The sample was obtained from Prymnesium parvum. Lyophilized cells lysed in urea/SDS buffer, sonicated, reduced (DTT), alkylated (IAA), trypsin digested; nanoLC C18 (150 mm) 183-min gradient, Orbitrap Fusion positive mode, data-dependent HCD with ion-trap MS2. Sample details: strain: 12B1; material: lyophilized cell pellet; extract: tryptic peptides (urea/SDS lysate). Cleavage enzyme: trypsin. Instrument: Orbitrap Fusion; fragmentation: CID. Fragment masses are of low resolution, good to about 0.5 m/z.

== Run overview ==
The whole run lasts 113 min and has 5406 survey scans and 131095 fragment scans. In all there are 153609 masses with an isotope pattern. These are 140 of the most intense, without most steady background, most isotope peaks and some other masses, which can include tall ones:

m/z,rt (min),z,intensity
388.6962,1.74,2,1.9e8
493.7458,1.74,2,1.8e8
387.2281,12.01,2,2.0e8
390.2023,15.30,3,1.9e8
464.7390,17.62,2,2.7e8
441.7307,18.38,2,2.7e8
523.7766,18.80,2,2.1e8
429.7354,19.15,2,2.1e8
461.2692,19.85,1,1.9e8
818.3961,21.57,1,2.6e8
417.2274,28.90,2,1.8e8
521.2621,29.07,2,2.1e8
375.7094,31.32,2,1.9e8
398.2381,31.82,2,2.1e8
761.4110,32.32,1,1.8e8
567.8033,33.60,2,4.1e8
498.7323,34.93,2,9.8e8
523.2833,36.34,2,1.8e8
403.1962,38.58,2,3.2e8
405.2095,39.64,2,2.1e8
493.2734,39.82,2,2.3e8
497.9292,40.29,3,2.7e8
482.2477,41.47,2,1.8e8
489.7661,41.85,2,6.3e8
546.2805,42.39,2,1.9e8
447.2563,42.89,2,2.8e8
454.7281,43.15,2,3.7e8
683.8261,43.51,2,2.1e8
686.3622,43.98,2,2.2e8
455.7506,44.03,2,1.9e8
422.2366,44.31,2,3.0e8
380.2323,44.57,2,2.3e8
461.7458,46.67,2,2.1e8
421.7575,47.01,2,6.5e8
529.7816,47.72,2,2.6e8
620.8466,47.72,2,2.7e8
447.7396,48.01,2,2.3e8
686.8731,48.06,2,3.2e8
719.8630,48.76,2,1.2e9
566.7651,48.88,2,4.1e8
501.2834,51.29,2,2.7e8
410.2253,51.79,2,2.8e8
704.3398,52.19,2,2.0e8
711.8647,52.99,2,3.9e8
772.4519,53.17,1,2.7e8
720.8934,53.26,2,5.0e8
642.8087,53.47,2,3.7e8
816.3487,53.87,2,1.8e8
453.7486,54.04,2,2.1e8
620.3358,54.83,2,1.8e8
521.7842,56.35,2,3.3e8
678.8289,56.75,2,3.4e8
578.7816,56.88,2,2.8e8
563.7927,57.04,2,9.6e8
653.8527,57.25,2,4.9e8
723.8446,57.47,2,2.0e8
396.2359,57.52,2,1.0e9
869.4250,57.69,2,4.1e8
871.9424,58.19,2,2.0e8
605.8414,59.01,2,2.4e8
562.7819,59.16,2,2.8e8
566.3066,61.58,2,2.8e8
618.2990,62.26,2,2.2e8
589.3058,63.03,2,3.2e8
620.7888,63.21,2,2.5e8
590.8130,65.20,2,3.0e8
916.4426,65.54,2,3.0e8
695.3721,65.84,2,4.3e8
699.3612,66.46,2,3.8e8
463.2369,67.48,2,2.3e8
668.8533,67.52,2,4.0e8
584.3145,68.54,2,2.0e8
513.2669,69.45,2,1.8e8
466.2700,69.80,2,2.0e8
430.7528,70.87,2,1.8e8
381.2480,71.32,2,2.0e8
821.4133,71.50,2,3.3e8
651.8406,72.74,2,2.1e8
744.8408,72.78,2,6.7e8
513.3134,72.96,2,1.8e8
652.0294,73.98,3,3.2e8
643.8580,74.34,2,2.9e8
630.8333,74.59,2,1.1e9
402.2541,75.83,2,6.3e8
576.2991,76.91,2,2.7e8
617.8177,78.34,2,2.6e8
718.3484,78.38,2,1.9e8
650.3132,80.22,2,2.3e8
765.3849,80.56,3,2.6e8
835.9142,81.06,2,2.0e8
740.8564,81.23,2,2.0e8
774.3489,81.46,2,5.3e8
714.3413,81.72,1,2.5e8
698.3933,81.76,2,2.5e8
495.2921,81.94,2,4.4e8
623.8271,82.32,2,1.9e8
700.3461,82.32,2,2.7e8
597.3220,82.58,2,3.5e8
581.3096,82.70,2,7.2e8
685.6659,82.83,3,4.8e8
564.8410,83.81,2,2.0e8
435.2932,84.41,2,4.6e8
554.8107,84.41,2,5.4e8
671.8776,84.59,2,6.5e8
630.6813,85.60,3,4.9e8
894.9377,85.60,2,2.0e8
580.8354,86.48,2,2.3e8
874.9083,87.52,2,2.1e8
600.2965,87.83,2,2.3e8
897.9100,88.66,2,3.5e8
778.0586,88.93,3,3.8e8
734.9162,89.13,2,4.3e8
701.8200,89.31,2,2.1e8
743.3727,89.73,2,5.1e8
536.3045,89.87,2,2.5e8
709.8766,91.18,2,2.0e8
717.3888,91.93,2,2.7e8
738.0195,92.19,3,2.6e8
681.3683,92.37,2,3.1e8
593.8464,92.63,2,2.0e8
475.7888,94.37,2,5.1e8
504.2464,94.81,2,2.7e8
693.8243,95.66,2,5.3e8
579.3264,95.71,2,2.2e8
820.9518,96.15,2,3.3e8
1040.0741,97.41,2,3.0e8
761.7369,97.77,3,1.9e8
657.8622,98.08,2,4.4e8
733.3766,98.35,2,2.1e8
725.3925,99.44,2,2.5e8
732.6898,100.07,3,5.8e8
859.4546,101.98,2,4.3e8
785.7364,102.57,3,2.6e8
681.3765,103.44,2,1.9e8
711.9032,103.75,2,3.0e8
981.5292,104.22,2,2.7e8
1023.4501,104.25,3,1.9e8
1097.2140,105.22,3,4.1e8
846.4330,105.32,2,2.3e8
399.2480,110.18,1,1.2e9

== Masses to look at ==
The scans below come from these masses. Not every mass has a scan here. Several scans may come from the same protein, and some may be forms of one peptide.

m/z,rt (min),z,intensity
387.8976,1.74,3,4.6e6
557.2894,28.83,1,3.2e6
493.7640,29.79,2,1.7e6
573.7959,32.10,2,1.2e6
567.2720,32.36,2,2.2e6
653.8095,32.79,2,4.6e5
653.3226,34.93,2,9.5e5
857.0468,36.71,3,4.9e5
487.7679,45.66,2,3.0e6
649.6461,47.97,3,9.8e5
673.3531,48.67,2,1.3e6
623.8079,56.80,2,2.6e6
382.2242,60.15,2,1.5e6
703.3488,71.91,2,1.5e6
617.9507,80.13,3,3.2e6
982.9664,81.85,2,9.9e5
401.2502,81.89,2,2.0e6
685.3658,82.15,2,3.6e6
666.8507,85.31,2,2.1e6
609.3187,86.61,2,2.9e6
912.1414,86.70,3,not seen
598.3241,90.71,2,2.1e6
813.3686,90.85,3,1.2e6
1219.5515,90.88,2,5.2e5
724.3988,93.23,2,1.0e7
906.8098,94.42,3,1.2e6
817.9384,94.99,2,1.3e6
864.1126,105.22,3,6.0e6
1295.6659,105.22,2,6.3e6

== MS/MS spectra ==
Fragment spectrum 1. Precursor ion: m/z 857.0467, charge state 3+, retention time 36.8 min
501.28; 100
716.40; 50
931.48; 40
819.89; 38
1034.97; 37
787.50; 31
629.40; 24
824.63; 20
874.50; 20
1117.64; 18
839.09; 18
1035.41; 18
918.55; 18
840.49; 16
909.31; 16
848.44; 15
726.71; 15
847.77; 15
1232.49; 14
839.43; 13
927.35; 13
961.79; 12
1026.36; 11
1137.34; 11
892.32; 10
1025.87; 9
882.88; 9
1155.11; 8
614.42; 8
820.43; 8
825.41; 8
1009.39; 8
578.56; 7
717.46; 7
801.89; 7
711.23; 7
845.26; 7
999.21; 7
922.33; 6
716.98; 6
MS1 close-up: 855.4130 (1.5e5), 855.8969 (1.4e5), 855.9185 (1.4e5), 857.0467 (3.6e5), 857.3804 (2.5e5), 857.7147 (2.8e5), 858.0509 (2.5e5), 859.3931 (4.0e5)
Peak labels:
mz,ion
501.28,y5
629.40,y6
716.40,y7
716.98,y15^2+
726.71,b13^2+
787.50,y8
819.89,b15^2+
824.63,y17^2+
839.43,b16-18^2+
848.44,b16^2+
874.50,y9
882.88,b17-18^2+
892.32,b17^2+
918.55,b18-18^2+
922.33,b8
927.35,b18^2+
931.48,y10
1009.39,b9
1025.87,b20-18^2+
1034.97,b20^2+
1117.64,y12
1232.49,y13
Best match: VPEESQHDSQSLDGEGSASQPAASR
How sure: 90%
Protein: TFIIS N-terminal domain-containing protein (AB1Y20_012407, A0AB34IIL3)

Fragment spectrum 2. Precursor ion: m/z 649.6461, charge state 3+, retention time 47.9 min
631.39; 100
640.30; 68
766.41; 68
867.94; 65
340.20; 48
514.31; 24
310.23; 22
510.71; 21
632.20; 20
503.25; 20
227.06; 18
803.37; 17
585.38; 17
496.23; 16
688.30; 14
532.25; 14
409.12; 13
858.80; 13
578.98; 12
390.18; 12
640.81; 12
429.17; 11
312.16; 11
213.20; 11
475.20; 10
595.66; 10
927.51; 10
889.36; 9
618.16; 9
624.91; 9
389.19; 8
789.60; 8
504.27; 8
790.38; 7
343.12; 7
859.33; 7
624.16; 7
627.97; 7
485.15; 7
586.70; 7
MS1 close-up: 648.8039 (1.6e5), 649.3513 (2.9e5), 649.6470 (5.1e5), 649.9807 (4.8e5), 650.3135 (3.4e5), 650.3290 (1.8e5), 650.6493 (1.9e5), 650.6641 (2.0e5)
Peak labels:
mz,ion
213.20,b2
312.16,y5^2+
429.17,y7^2+ or b8^2+
510.71,y8^2+
585.38,b11-18^2+
586.70,y10-18^2+
595.66,y10^2+
624.16,y11^2+
688.30,y12^2+
803.37,y14^2+
867.94,y15^2+
927.51,b9
Best match: IVETEQGVAYPHNGNYR
How sure: 99%
Protein: ABC transporter domain-containing protein (AB1Y20_022863, A0AB34JEY9)

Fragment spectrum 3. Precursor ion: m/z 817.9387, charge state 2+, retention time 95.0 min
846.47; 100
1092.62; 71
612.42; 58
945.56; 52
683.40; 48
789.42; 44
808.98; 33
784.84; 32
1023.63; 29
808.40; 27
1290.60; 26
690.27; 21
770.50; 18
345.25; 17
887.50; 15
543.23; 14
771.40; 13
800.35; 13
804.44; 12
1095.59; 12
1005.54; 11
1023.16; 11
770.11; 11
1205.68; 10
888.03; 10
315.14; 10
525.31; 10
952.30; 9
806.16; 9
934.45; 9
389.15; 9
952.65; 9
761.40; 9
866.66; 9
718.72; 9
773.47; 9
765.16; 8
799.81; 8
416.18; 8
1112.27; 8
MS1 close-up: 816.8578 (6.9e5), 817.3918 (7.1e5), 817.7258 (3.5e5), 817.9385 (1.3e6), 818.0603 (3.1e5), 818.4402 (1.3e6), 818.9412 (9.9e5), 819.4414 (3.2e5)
Peak labels:
mz,ion
345.25,y3
416.18,y4
525.31,b6-18
543.23,b6
612.42,y6
683.40,y7
690.27,b7
761.40,y15^2+ or a8
789.42,b8
808.98,precursor-18^2+
846.47,y8
934.45,b9-18
945.56,y9
1005.54,b10-18
1023.63,b10
1092.62,y10
1205.68,y11
1290.60,b13
Best match: LDSGGLFVYAPVAPTK
How sure: 99%
Protein: DUF4336 domain-containing protein (AB1Y20_003730, A0AB34J8H9)

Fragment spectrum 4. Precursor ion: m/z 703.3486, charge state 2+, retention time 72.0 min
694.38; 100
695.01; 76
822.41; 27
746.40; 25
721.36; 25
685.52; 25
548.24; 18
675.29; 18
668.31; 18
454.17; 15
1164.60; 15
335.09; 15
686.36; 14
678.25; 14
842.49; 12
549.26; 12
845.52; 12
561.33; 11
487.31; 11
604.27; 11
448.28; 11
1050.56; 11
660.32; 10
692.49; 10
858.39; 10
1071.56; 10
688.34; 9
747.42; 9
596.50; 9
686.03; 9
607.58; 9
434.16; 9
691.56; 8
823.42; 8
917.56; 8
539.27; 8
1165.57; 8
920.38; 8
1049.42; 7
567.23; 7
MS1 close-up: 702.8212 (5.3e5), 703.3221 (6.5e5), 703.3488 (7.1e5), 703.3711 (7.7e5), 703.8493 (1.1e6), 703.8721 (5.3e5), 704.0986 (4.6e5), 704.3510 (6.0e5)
Peak labels:
mz,ion
448.28,y4
454.17,b4-17
561.33,y5
567.23,b5-17
668.31,b6-17
685.52,b6
694.38,precursor-18^2+
721.36,y6
822.41,y7
823.42,y7 M+1
845.52,b7
917.56,y8-18
1050.56,y9
1164.60,y10
1165.57,y10 M+1
Best match: QLNDLTC[Carbamidomethyl]LTAEK
How sure: 99%
Protein: SAM domain-containing protein (AB1Y20_021787, A0AB34JM91)

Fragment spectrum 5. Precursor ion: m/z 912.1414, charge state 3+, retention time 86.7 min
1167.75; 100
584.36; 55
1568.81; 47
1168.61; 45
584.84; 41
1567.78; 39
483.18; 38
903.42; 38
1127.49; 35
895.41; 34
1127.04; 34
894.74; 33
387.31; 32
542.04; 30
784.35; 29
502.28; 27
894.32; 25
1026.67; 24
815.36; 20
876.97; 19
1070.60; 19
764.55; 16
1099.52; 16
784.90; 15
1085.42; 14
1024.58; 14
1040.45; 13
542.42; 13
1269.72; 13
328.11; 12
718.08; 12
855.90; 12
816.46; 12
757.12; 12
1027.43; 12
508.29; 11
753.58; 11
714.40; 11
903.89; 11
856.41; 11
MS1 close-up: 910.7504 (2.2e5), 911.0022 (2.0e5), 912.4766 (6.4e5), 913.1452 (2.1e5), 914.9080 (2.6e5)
Peak labels:
mz,ion
483.18,b5
584.36,y11^2+
784.35,b15^2+
815.36,y7
816.46,y7 M+1
855.90,y16^2+
894.32,b9-17
1024.58,b10
1040.45,y19-18^2+
1070.60,y10
1127.04,y21^2+
1167.75,y11
1168.61,y11 M+1
1567.78,b15
1568.81,b15 M+1
Best match: KAALVPGNC[Carbamidomethyl]LPLEGM[Oxidation]PPGTVINNVEK
How sure: 60%
Protein: 60S ribosomal protein L8 (AB1Y20_016819, A0AB34I923), if the peptide is right

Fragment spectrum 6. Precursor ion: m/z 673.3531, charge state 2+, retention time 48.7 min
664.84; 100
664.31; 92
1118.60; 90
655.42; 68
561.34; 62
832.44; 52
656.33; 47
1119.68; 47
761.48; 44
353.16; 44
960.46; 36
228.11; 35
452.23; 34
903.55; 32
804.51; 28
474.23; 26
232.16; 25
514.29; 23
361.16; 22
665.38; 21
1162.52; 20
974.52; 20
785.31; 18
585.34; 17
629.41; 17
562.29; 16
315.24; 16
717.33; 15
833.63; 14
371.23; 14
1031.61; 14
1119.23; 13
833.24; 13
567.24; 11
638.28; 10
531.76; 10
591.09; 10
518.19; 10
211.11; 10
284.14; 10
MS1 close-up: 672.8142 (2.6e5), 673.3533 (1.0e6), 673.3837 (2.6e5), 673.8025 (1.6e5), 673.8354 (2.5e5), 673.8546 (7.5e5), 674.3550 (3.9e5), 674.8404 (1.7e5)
Peak labels:
mz,ion
211.11,b2-17
228.11,b2
232.16,y2
315.24,b3
361.16,y3
452.23,y9^2+
474.23,y4
514.29,b5
561.34,y5
562.29,y5 M+1
567.24,b6-18
585.34,b6
664.84,precursor-18^2+
761.48,y7
785.31,b8
832.44,y8
903.55,y9
1031.61,y10
1118.60,y11
Best match: VQSQAASLSIEGR
How sure: 99%
Protein: TFIIS N-terminal domain-containing protein (AB1Y20_012407, A0AB34IIL3)

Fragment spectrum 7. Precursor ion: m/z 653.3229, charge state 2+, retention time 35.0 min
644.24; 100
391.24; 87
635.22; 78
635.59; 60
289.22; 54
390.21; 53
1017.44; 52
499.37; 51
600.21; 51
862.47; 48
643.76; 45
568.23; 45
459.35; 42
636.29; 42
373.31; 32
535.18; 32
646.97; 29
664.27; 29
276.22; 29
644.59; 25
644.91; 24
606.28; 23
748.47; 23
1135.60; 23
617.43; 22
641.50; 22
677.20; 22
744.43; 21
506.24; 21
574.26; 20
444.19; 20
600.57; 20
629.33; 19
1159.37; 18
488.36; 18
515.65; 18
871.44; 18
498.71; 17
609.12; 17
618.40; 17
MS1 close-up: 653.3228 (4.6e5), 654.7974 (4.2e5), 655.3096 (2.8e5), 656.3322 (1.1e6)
Peak labels:
mz,ion
289.22,y3
373.31,b4
444.19,b5
459.35,y5
568.23,y12^2+
606.28,y6
629.33,b7
644.24,precursor-18^2+
748.47,y8
862.47,y9
1017.44,b11
1135.60,y12
Best match: AVSDANAAM[Oxidation]GIAAK
How sure: 99%
Protein: ABC transporter domain-containing protein (AB1Y20_022863, A0AB34JEY9)

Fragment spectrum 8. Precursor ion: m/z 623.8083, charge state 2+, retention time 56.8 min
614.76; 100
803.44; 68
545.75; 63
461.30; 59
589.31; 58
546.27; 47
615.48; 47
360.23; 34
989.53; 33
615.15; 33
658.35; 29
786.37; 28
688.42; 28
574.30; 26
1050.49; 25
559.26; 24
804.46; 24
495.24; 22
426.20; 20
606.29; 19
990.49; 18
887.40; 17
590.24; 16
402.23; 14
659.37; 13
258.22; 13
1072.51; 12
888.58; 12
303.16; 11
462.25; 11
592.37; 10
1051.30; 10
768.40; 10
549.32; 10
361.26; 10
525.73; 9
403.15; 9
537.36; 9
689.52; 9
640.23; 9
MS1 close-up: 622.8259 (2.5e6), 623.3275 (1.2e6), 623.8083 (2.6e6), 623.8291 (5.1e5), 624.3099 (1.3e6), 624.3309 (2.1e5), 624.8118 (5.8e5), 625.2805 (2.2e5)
Peak labels:
mz,ion
258.22,b3
303.16,y2
360.23,y3
361.26,y3 M+1
402.23,y7^2+
426.20,b4-18
461.30,y4
462.25,y4 M+1
495.24,y8^2+
545.75,y9^2+
559.26,b5
589.31,y5
590.24,y5 M+1
614.76,precursor-18^2+
658.35,b6
659.37,b6 M+1
688.42,y6
689.52,y6 M+1
768.40,b7-18
786.37,b7
803.44,y7
804.46,y7 M+1
887.40,b8
888.58,b8 M+1
989.53,y8
990.49,y8 M+1
1072.51,b10
Best match: GVTWDVQTGQR
How sure: 99%
Protein: ABC transporter domain-containing protein (AB1Y20_022863, A0AB34JEY9)

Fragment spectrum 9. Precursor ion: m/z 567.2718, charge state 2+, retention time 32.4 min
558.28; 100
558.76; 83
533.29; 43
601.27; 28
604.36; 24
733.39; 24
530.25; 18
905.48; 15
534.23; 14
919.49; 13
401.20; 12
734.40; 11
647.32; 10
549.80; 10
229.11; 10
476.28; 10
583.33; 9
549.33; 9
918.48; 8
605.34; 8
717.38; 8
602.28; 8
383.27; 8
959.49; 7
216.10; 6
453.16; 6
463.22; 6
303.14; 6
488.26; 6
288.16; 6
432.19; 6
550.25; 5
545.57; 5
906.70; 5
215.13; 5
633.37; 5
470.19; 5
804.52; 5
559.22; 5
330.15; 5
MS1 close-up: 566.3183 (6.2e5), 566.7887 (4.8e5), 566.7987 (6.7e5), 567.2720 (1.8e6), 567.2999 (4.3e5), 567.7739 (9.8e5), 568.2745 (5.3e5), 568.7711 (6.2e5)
Peak labels:
mz,ion
229.11,b2
330.15,b3
383.27,b4-18
401.20,b4
453.16,y9^2+
476.28,y4
530.25,b5
533.29,y5
534.23,y5 M+1
558.28,precursor-18^2+
583.33,b6-18
601.27,b6
602.28,b6 M+1
604.36,y6
605.34,y6 M+1
717.38,a8
733.39,y7
734.40,y7 M+1
804.52,y8
905.48,y9
959.49,b10
Best match: LDTAEAGSVDR
How sure: 99%
Protein: ABC transporter domain-containing protein (AB1Y20_022863, A0AB34JEY9)

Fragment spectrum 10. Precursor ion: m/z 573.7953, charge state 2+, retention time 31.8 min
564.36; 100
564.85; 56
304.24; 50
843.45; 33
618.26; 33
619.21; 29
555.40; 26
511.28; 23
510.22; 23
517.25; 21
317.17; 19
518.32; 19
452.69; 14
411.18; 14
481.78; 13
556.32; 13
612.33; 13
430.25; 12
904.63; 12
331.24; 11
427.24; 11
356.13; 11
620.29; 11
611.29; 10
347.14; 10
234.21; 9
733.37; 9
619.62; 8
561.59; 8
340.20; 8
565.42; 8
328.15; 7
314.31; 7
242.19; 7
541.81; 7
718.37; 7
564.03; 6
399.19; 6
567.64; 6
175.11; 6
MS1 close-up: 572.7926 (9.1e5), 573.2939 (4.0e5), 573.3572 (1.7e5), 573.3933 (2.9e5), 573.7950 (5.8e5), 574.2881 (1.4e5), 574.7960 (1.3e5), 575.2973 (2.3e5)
Peak labels:
mz,ion
175.11,y1
304.24,y2
481.78,y7^2+
564.36,precursor-18^2+
733.37,y5
843.45,b7
Best match: AITQWKDER
How sure: 98%
Protein: SAM domain-containing protein (AB1Y20_021787, A0AB34JM91)

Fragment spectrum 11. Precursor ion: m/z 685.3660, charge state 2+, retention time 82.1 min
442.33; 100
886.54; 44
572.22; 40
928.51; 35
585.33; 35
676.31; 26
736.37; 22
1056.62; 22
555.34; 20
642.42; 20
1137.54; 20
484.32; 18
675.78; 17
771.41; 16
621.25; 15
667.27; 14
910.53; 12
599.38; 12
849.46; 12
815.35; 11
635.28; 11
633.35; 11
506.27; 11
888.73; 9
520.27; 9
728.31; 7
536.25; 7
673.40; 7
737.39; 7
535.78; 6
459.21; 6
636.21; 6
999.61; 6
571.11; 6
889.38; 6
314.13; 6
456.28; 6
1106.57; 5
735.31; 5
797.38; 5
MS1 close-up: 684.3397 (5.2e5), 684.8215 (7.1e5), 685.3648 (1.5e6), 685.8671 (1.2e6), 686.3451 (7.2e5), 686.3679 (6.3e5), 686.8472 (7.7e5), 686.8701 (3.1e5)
Peak labels:
mz,ion
314.13,b3
442.33,y4
456.28,a5
484.32,b5
555.34,y5
585.33,y11^2+
599.38,b6
642.42,y6
676.31,precursor-18^2+
728.31,b7
771.41,y7
797.38,b8-18
815.35,b8
886.54,y8
910.53,b9-18
928.51,b9
999.61,y9
1056.62,y10
1106.57,b11-18
Best match: AELGLDESLPVAR
How sure: 99%
Protein: ABC transporter domain-containing protein (AB1Y20_022863, A0AB34JEY9)

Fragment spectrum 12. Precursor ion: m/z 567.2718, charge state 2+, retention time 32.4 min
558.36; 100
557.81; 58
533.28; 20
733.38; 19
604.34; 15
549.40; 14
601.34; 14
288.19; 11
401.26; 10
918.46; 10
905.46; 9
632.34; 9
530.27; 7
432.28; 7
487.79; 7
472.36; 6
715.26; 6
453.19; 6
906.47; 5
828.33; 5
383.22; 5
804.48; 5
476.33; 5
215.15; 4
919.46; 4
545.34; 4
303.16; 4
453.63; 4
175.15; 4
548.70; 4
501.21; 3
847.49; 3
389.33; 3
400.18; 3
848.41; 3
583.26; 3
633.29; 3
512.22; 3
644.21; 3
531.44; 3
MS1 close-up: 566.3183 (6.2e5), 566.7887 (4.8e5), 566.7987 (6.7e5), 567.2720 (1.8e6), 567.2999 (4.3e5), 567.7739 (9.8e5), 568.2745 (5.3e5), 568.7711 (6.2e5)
The same precursor as scan 9 and at about the same time. Recurring here: scan 9's b5, b6, y4, y5, y6, y7, y8 and y9.
Peak labels:
mz,ion
175.15,y1
383.22,b4-18
389.33,y3
401.26,b4
476.33,y4
512.22,b5-18
530.27,b5
531.44,b5 M+1
533.28,y5
558.36,precursor-18^2+
583.26,b6-18
601.34,b6
604.34,y6
733.38,y7
804.48,y8
905.46,y9
906.47,y9 M+1
Best match: LDTAEAGSVDR
How sure: 99%
Protein: ABC transporter domain-containing protein (AB1Y20_022863, A0AB34JEY9)

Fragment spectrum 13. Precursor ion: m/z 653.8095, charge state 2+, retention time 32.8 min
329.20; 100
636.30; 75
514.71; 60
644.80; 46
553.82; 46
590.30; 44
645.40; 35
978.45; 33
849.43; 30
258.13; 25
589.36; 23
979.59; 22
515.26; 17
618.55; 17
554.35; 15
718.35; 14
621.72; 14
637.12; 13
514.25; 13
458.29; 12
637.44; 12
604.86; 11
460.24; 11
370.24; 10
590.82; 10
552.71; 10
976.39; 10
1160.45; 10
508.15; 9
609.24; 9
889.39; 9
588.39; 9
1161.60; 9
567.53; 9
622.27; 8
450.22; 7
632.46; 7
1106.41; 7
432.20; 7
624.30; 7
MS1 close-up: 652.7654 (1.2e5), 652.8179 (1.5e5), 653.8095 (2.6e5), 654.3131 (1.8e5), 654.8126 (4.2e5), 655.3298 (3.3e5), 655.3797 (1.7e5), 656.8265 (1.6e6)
Peak labels:
mz,ion
329.20,b3
458.29,b4
460.24,y4
553.82,y9^2+
589.36,y5
618.55,y10^2+
644.80,precursor-18^2+
718.35,y6 or b6
849.43,y7
976.39,b8
978.45,y8
979.59,y8 M+1
1106.41,y9
1160.45,b10
1161.60,b10 M+1
Best match: AEKEMEEELAK
How sure: 99%
Protein: SAM domain-containing protein (AB1Y20_021787, A0AB34JM91)

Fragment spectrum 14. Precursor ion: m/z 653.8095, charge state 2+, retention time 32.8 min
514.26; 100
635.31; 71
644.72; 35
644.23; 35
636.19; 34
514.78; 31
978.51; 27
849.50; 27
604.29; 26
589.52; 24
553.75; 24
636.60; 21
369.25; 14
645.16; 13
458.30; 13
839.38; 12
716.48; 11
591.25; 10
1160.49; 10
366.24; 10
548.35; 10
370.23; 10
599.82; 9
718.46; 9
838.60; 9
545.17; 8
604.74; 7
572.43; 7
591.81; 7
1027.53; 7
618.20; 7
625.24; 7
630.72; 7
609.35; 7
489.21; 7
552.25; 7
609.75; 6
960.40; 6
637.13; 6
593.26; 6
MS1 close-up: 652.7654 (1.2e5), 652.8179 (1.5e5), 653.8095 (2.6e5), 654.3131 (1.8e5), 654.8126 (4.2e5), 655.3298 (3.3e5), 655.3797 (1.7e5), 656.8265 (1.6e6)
The same precursor as scan 13 and at about the same time. Recurring here: scan 13's b4, b10, y5, y7, y8 and y9^2+.
Peak labels:
mz,ion
458.30,b4
553.75,y9^2+
589.52,y5
609.35,y10-18^2+
644.72,precursor-18^2+
718.46,y6
849.50,y7
960.40,y8-18
978.51,y8
1160.49,b10
Best match: AEKEMEEELAK
How sure: 99%
Protein: SAM domain-containing protein (AB1Y20_021787, A0AB34JM91)

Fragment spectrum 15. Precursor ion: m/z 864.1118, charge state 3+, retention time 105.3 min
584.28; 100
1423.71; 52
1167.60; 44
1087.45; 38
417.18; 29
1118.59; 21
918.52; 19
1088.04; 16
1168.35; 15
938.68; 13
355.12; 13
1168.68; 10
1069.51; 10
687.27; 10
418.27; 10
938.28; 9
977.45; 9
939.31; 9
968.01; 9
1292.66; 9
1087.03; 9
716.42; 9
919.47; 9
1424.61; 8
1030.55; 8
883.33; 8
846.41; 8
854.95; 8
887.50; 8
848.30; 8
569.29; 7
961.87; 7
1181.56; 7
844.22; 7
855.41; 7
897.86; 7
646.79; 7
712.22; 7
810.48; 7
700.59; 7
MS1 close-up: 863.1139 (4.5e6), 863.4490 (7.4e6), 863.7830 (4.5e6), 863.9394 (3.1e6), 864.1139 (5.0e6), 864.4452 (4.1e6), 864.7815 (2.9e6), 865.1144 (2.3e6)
Peak labels:
mz,ion
355.12,b4
584.28,y11^2+
646.79,b13^2+
712.22,b14^2+
716.42,y6
848.30,y16^2+
938.28,b19^2+
1118.59,y21^2+
1167.60,y11
1168.35,y22^2+
1292.66,b13
1423.71,b14
1424.61,b14 M+1
Best match: AALVPGNC[Carbamidomethyl]LPLEGMPPGTVINNVEK
How sure: 90%
Protein: 60S ribosomal protein L8 (AB1Y20_016819, A0AB34I923)

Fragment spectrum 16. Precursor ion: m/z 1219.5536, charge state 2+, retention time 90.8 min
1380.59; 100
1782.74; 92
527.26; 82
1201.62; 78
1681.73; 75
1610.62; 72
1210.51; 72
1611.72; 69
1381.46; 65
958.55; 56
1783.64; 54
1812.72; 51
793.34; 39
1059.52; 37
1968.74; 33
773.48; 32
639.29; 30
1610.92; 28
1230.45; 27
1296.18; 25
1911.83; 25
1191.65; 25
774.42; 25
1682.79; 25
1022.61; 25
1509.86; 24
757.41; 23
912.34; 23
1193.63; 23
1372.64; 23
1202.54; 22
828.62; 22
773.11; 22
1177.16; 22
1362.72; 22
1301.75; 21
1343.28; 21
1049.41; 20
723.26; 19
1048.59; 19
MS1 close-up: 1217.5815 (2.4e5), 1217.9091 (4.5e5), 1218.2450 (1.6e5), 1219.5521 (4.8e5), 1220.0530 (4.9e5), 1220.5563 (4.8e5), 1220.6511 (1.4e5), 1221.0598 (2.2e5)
Peak labels:
mz,ion
527.26,y4
639.29,b5-17
757.41,b6
773.48,y6
828.62,b7
912.34,b8-17
958.55,y8
1049.41,y18^2+
1059.52,y9
1210.51,precursor-18^2+
1362.72,b12-17 or y12-18
1380.59,y12
1381.46,y12 M+1
1509.86,y13
1610.62,y14
1681.73,y15
1682.79,y15 M+1
1782.74,y16
1783.64,y16 M+1
1812.72,b16
1911.83,b17
1968.74,y17
Best match: QNVQWTATEGTYTGQFVYC[Carbamidomethyl]GK
How sure: 99%
Protein: 60S ribosomal protein L8 (AB1Y20_016819, A0AB34I923)

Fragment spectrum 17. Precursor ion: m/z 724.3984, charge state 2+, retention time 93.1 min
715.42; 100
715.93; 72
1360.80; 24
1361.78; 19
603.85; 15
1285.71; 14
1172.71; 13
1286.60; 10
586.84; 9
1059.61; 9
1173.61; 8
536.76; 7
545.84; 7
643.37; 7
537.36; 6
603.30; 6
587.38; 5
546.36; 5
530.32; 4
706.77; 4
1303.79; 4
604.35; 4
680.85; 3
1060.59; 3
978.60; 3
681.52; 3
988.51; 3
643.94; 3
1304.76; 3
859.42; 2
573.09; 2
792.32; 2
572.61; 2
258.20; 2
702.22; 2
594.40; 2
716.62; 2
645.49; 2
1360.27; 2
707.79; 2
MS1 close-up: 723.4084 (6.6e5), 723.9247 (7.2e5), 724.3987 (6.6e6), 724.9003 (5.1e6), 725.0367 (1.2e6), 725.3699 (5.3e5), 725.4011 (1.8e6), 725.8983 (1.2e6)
Peak labels: no ion series assigned
Best match: unknown

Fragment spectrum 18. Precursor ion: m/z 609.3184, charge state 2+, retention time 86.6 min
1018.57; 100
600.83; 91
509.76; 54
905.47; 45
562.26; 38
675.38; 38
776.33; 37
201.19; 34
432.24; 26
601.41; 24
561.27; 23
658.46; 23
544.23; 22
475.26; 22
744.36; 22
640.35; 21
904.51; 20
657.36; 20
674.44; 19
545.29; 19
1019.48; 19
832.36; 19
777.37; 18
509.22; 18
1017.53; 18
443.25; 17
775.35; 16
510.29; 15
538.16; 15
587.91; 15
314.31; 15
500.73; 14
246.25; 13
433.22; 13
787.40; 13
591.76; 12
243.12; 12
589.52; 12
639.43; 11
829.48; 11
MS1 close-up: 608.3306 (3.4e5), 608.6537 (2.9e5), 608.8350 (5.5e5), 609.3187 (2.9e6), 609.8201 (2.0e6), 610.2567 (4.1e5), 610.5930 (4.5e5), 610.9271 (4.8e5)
Peak labels:
mz,ion
201.19,b2
246.25,y2
314.31,b3
432.24,y4
443.25,b4
509.76,y9^2+
544.23,b5 or y5-17
561.27,y5
639.43,b6-18
657.36,b6
674.44,y6
775.35,y7
904.51,y8
1017.53,y9
Best match: TVIETLEDAAR
How sure: 99%
Protein: ABC transporter domain-containing protein (AB1Y20_022863, A0AB34JEY9)

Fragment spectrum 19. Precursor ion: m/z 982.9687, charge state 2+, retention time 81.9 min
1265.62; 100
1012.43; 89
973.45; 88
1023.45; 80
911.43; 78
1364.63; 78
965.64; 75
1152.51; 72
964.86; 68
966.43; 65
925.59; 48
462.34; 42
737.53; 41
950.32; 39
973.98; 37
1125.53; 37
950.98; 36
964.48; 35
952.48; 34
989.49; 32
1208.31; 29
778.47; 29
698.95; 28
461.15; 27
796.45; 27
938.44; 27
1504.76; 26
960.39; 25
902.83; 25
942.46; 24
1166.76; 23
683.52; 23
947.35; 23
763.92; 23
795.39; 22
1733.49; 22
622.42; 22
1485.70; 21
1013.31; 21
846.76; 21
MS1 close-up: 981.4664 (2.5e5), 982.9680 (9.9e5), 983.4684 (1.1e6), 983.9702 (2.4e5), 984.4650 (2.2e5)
Peak labels:
mz,ion
462.34,y4
622.42,y5
737.53,y6
795.39,b8-18
796.45,b8-17
942.46,b9
973.98,precursor-18^2+
1023.45,y9
1152.51,y10
1265.62,y11
1364.63,y12
1485.70,b14-18
Best match: TNANSLVLEGTQDC[Carbamidomethyl]PAFK
How sure: 90%
Protein: Uncharacterized protein (AB1Y20_007607, A0AB34IY90)

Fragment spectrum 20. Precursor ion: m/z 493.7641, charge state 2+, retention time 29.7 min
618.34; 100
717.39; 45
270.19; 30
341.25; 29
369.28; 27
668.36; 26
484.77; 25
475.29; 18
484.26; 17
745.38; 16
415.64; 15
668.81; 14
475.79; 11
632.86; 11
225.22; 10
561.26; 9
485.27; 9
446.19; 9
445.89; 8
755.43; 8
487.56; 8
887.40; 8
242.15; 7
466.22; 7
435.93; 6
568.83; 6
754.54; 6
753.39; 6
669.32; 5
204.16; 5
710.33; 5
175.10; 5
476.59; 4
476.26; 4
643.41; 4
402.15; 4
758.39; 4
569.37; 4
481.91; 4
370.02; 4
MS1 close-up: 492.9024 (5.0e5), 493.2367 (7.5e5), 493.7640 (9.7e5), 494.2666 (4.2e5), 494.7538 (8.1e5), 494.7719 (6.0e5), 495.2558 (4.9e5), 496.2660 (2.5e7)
Peak labels:
mz,ion
204.16,y2
242.15,a3
270.19,b3
341.25,a4
369.28,b4
415.64,y9^2+
446.19,y5
484.77,precursor-18^2+
561.26,y6
618.34,y7
717.39,y8
755.43,a9
887.40,y10
Best match: VGLVGDNGAGK
How sure: 99%
Protein: ABC transporter domain-containing protein (AB1Y20_022863, A0AB34JEY9)

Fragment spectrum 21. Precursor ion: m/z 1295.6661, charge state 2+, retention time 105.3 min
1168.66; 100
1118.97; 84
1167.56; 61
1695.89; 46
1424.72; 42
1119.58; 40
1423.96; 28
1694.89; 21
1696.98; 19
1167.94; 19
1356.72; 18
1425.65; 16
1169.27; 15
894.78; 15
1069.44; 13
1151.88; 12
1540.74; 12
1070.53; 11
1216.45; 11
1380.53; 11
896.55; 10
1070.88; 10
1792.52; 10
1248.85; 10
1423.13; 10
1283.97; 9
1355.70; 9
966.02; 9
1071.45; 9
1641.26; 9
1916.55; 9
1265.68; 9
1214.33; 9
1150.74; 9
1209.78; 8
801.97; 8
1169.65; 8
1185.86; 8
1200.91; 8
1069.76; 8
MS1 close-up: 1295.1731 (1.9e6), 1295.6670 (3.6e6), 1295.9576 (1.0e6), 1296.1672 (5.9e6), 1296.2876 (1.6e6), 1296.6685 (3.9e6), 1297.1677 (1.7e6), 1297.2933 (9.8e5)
Same neutral mass as scan 15, at another charge and at about the same time. Recurring here: scan 15's b14, y11 and y21^2+.
Peak labels:
mz,ion
896.55,b9
1069.76,y20^2+
1070.88,y10
1118.97,y21^2+
1150.74,y11-17
1167.56,y11
1355.70,y13
1423.96,b14
1694.89,y16
Best match: AALVPGNC[Carbamidomethyl]LPLEGMPPGTVINNVEK
How sure: 90%
Protein: 60S ribosomal protein L8 (AB1Y20_016819, A0AB34I923)

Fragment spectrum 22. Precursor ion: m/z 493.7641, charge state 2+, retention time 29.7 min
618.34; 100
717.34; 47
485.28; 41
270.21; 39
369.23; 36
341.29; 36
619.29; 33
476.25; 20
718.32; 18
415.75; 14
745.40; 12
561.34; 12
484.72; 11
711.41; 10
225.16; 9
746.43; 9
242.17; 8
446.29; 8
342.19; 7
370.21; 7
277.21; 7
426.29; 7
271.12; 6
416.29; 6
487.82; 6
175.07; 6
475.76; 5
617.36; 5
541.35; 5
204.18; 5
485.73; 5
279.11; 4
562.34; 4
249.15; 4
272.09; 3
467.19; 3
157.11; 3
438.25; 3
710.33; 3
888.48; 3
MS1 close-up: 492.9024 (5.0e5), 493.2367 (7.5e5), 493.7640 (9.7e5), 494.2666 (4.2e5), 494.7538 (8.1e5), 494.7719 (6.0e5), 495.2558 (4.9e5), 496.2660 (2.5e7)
The same precursor as scan 20 and at about the same time. Shared peaks include scan 20's b3, b4, y2, y5, y6, y7, y8 and y9^2+.
Peak labels:
mz,ion
157.11,b2
204.18,y2
242.17,a3
270.21,b3
341.29,a4
369.23,b4
370.21,b4 M+1
415.75,y9^2+
426.29,b5
446.29,y5
484.72,precursor-18^2+
541.35,b6
561.34,y6
562.34,y6 M+1
618.34,y7
619.29,y7 M+1
717.34,y8
718.32,y8 M+1
Best match: VGLVGDNGAGK
How sure: 99%
Protein: ABC transporter domain-containing protein (AB1Y20_022863, A0AB34JEY9)

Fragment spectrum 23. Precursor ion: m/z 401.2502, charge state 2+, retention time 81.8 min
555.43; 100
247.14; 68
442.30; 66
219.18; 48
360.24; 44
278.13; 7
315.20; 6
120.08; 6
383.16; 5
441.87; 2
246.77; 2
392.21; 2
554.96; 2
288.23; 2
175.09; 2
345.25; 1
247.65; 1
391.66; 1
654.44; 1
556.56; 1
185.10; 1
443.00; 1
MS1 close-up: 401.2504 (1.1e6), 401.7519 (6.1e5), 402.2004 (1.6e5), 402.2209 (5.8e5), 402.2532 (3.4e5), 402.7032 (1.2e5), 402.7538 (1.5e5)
Peak labels:
mz,ion
175.09,y1
219.18,a2
247.14,b2
278.13,y5^2+
288.23,y2
345.25,y3
360.24,b3
442.30,y4
555.43,y5
556.56,y5 M+1
Best match: FVLPGIR
How sure: 99%
Protein: Uncharacterized protein (AB1Y20_009686, A0AB34K581)

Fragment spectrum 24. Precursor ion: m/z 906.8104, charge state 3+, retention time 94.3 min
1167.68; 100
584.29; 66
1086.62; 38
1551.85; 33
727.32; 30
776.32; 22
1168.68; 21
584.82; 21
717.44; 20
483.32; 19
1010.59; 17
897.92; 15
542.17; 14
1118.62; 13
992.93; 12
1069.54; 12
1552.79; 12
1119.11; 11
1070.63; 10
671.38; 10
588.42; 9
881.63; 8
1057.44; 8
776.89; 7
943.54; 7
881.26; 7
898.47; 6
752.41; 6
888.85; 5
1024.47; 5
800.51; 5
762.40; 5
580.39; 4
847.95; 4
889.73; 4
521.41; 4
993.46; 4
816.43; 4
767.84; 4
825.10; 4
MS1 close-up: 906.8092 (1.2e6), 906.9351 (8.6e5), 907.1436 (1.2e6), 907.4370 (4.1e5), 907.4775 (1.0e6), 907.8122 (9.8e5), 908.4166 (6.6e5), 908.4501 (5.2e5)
Relative to scan 21, the neutral mass is about 128.09 Da heavier. Recurring here: scan 21's y11 and y21^2+. Moved by the same mass: scan 21's b9 to 1024.47 (b10 here), b14 to 1551.85 (b15 here).
Peak labels:
mz,ion
483.32,b5
580.39,b6
584.29,y11^2+
776.32,b15^2+
825.10,b16^2+
847.95,y16^2+
898.47,y8-18
943.54,b19-18^2+
992.93,b20-18^2+
1024.47,b10
1118.62,y21^2+
1167.68,y11
1168.68,y11 M+1
1551.85,b15
1552.79,b15 M+1
Best match: KAALVPGNC[Carbamidomethyl]LPLEGMPPGTVINNVEK
How sure: 60%
Protein: 60S ribosomal protein L8 (AB1Y20_016819, A0AB34I923), if the peptide is right

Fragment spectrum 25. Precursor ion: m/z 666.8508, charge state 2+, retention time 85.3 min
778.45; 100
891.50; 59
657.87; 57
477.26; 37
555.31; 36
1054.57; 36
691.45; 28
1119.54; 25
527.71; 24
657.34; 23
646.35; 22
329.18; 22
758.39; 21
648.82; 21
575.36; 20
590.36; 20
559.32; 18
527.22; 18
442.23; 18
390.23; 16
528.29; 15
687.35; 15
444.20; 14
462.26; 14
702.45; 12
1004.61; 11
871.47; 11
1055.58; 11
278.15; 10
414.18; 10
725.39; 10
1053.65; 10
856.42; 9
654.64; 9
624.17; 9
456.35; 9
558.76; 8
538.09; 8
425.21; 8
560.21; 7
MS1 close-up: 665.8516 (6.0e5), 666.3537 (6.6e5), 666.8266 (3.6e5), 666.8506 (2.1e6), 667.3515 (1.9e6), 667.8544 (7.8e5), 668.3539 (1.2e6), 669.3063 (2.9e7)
Peak labels:
mz,ion
329.18,b3
390.23,y4
414.18,a4
425.21,b4-17
442.23,b4
477.26,y5
555.31,b5
590.36,y6
657.87,precursor-18^2+
691.45,y7
725.39,b7-18
778.45,y8
856.42,b8
891.50,y9
1004.61,y10
1119.54,y11
Best match: VNDLLSTLSGGEK
How sure: 99%
Protein: ABC transporter domain-containing protein (AB1Y20_022863, A0AB34JEY9)

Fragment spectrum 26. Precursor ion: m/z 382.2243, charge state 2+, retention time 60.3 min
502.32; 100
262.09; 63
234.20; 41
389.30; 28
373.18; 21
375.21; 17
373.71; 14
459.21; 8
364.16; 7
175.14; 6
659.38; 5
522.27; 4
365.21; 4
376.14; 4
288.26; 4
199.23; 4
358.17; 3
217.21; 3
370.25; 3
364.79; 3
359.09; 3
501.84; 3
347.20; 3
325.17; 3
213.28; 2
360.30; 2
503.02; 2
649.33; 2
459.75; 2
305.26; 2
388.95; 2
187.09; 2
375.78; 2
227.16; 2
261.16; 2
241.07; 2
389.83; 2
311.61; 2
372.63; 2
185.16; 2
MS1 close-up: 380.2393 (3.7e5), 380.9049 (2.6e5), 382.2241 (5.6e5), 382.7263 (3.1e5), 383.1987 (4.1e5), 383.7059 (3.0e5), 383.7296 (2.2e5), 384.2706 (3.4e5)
Peak labels:
mz,ion
175.14,y1
262.09,y2
358.17,y3-17
373.18,precursor-18^2+
375.21,y3
389.30,b4
502.32,b5
522.27,y4
Best match: GALFLSR
How sure: 50%
Protein: Lipase maturation factor 2 (AB1Y20_014306, A0AB34IHA1), if the peptide is right

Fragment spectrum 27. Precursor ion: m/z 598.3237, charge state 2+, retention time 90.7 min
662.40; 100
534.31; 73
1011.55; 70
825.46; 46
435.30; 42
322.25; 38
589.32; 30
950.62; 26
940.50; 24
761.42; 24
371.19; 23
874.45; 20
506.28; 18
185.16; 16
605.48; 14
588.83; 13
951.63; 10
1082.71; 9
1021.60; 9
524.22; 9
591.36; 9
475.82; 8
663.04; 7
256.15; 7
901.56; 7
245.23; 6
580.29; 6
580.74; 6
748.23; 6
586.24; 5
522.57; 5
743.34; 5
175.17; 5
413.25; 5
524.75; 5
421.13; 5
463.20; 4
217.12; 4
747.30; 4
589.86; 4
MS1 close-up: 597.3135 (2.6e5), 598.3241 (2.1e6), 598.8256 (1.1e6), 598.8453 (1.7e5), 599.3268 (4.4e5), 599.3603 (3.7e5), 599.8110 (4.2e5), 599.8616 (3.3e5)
Peak labels:
mz,ion
175.17,y1
185.16,b2
256.15,b3
322.25,y2
371.19,b4
413.25,y7^2+
435.30,y3
506.28,y9^2+ or a5
534.31,b5 or y4
589.32,precursor-18^2+
591.36,b6
605.48,y5
662.40,y6
743.34,b8-18
761.42,b8
825.46,y7
874.45,b9
940.50,y8
1011.55,y9
1021.60,b10
1082.71,y10
Best match: LAADYGAVLFR
How sure: 99%
Protein: Aldehyde reductase (AB1Y20_022684, A0AB34JGK0)

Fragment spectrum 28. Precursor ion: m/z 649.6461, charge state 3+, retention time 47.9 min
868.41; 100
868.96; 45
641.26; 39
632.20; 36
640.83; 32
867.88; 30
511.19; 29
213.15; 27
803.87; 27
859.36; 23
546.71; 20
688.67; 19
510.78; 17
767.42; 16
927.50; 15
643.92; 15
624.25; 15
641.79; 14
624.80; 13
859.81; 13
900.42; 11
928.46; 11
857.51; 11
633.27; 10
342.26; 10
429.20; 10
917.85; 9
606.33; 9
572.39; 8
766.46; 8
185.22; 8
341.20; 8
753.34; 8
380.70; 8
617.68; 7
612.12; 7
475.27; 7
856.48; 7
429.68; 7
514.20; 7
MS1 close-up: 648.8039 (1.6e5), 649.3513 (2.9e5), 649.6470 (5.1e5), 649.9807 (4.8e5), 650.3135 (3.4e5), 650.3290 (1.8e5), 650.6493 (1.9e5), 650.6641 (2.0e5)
The same precursor as scan 2 and at about the same time. The peaks in common include that scan's b2, b9, y8^2+, y11^2+, y12^2+ and y15^2+.
Peak labels:
mz,ion
185.22,a2
213.15,b2
341.20,y8^3+
342.26,b3
380.70,y6^2+
429.20,y7^2+ or b8^2+
511.19,y8^2+
546.71,y9^2+
572.39,b5
606.33,y5-17 or y16-18^3+
612.12,y16^3+
624.25,y11^2+
643.92,precursor-18^3+
688.67,y12^2+
753.34,y13^2+
803.87,y14^2+
856.48,b8
857.51,y7
867.88,y15^2+
917.85,y16^2+
927.50,b9
928.46,b9 M+1
Best match: IVETEQGVAYPHNGNYR
How sure: 99%
Protein: ABC transporter domain-containing protein (AB1Y20_022863, A0AB34JEY9)

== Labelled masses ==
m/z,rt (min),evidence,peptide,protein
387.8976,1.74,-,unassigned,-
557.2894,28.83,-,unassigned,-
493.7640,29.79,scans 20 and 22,VGLVGDNGAGK,ABC transporter domain-containing protein (A0AB34JEY9)
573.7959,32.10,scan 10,AITQWKDER,SAM domain-containing protein (A0AB34JM91)
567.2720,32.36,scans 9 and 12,LDTAEAGSVDR,ABC transporter domain-containing protein (A0AB34JEY9)
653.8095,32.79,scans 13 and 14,AEKEMEEELAK,SAM domain-containing protein (A0AB34JM91)
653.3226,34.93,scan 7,AVSDANAAM[Oxidation]GIAAK,ABC transporter domain-containing protein (A0AB34JEY9)
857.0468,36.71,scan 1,VPEESQHDSQSLDGEGSASQPAASR,TFIIS N-terminal domain-containing protein (A0AB34IIL3)
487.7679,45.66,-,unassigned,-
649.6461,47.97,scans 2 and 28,IVETEQGVAYPHNGNYR,ABC transporter domain-containing protein (A0AB34JEY9)
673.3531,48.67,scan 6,VQSQAASLSIEGR,TFIIS N-terminal domain-containing protein (A0AB34IIL3)
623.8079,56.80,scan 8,GVTWDVQTGQR,ABC transporter domain-containing protein (A0AB34JEY9)
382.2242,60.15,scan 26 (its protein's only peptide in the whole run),GALFLSR (only a guess),"Lipase maturation factor 2 (A0AB34IHA1), if the peptide is right (rests on one peptide)"
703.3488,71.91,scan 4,QLNDLTC[Carbamidomethyl]LTAEK,SAM domain-containing protein (A0AB34JM91)
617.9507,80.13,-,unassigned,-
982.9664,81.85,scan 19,TNANSLVLEGTQDC[Carbamidomethyl]PAFK,Uncharacterized protein (A0AB34IY90)
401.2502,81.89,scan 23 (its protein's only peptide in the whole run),FVLPGIR,Uncharacterized protein (A0AB34K581) (rests on one peptide)
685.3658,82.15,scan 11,AELGLDESLPVAR,ABC transporter domain-containing protein (A0AB34JEY9)
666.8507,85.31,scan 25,VNDLLSTLSGGEK,ABC transporter domain-containing protein (A0AB34JEY9)
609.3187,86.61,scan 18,TVIETLEDAAR,ABC transporter domain-containing protein (A0AB34JEY9)
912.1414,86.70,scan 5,KAALVPGNC[Carbamidomethyl]LPLEGM[Oxidation]PPGTVINNVEK (uncertain),"60S ribosomal protein L8 (A0AB34I923), if the peptide is right"
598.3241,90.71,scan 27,LAADYGAVLFR,Aldehyde reductase (A0AB34JGK0)
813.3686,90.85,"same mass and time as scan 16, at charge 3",QNVQWTATEGTYTGQFVYC[Carbamidomethyl]GK,60S ribosomal protein L8 (A0AB34I923)
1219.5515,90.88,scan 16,QNVQWTATEGTYTGQFVYC[Carbamidomethyl]GK,60S ribosomal protein L8 (A0AB34I923)
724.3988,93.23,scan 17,unassigned,-
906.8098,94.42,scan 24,KAALVPGNC[Carbamidomethyl]LPLEGMPPGTVINNVEK (uncertain),"60S ribosomal protein L8 (A0AB34I923), if the peptide is right"
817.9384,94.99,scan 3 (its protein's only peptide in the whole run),LDSGGLFVYAPVAPTK,DUF4336 domain-containing protein (A0AB34J8H9) (rests on one peptide)
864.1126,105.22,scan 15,AALVPGNC[Carbamidomethyl]LPLEGMPPGTVINNVEK,60S ribosomal protein L8 (A0AB34I923)
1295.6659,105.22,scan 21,AALVPGNC[Carbamidomethyl]LPLEGMPPGTVINNVEK,60S ribosomal protein L8 (A0AB34I923)

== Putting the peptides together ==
- Scans 1 and 6: 2 peptides of TFIIS N-terminal domain-containing protein (AB1Y20_012407, A0AB34IIL3). These scans cover residues 277-301 and 351-363 of its 368 residues.
- Scans 2, 7, 8, 9, 11, 12, 18, 20, 22, 25 and 28: 8 peptides of ABC transporter domain-containing protein (AB1Y20_022863, A0AB34JEY9). These scans cover residues 134-160, 351-372, 465-475, 566-582, 750-760 and 783-795 of its 940 residues.
- Scans 4, 10, 13 and 14: 3 peptides of SAM domain-containing protein (AB1Y20_021787, A0AB34JM91). These scans cover residues 40-50, 330-341 and 432-440 of its 486 residues.
- Scans 15, 16 and 21: 2 peptides of 60S ribosomal protein L8 (AB1Y20_016819, A0AB34I923). These scans cover residues 72-92 and 94-118 of its 258 residues. Scans 5 and 24 may belong here too.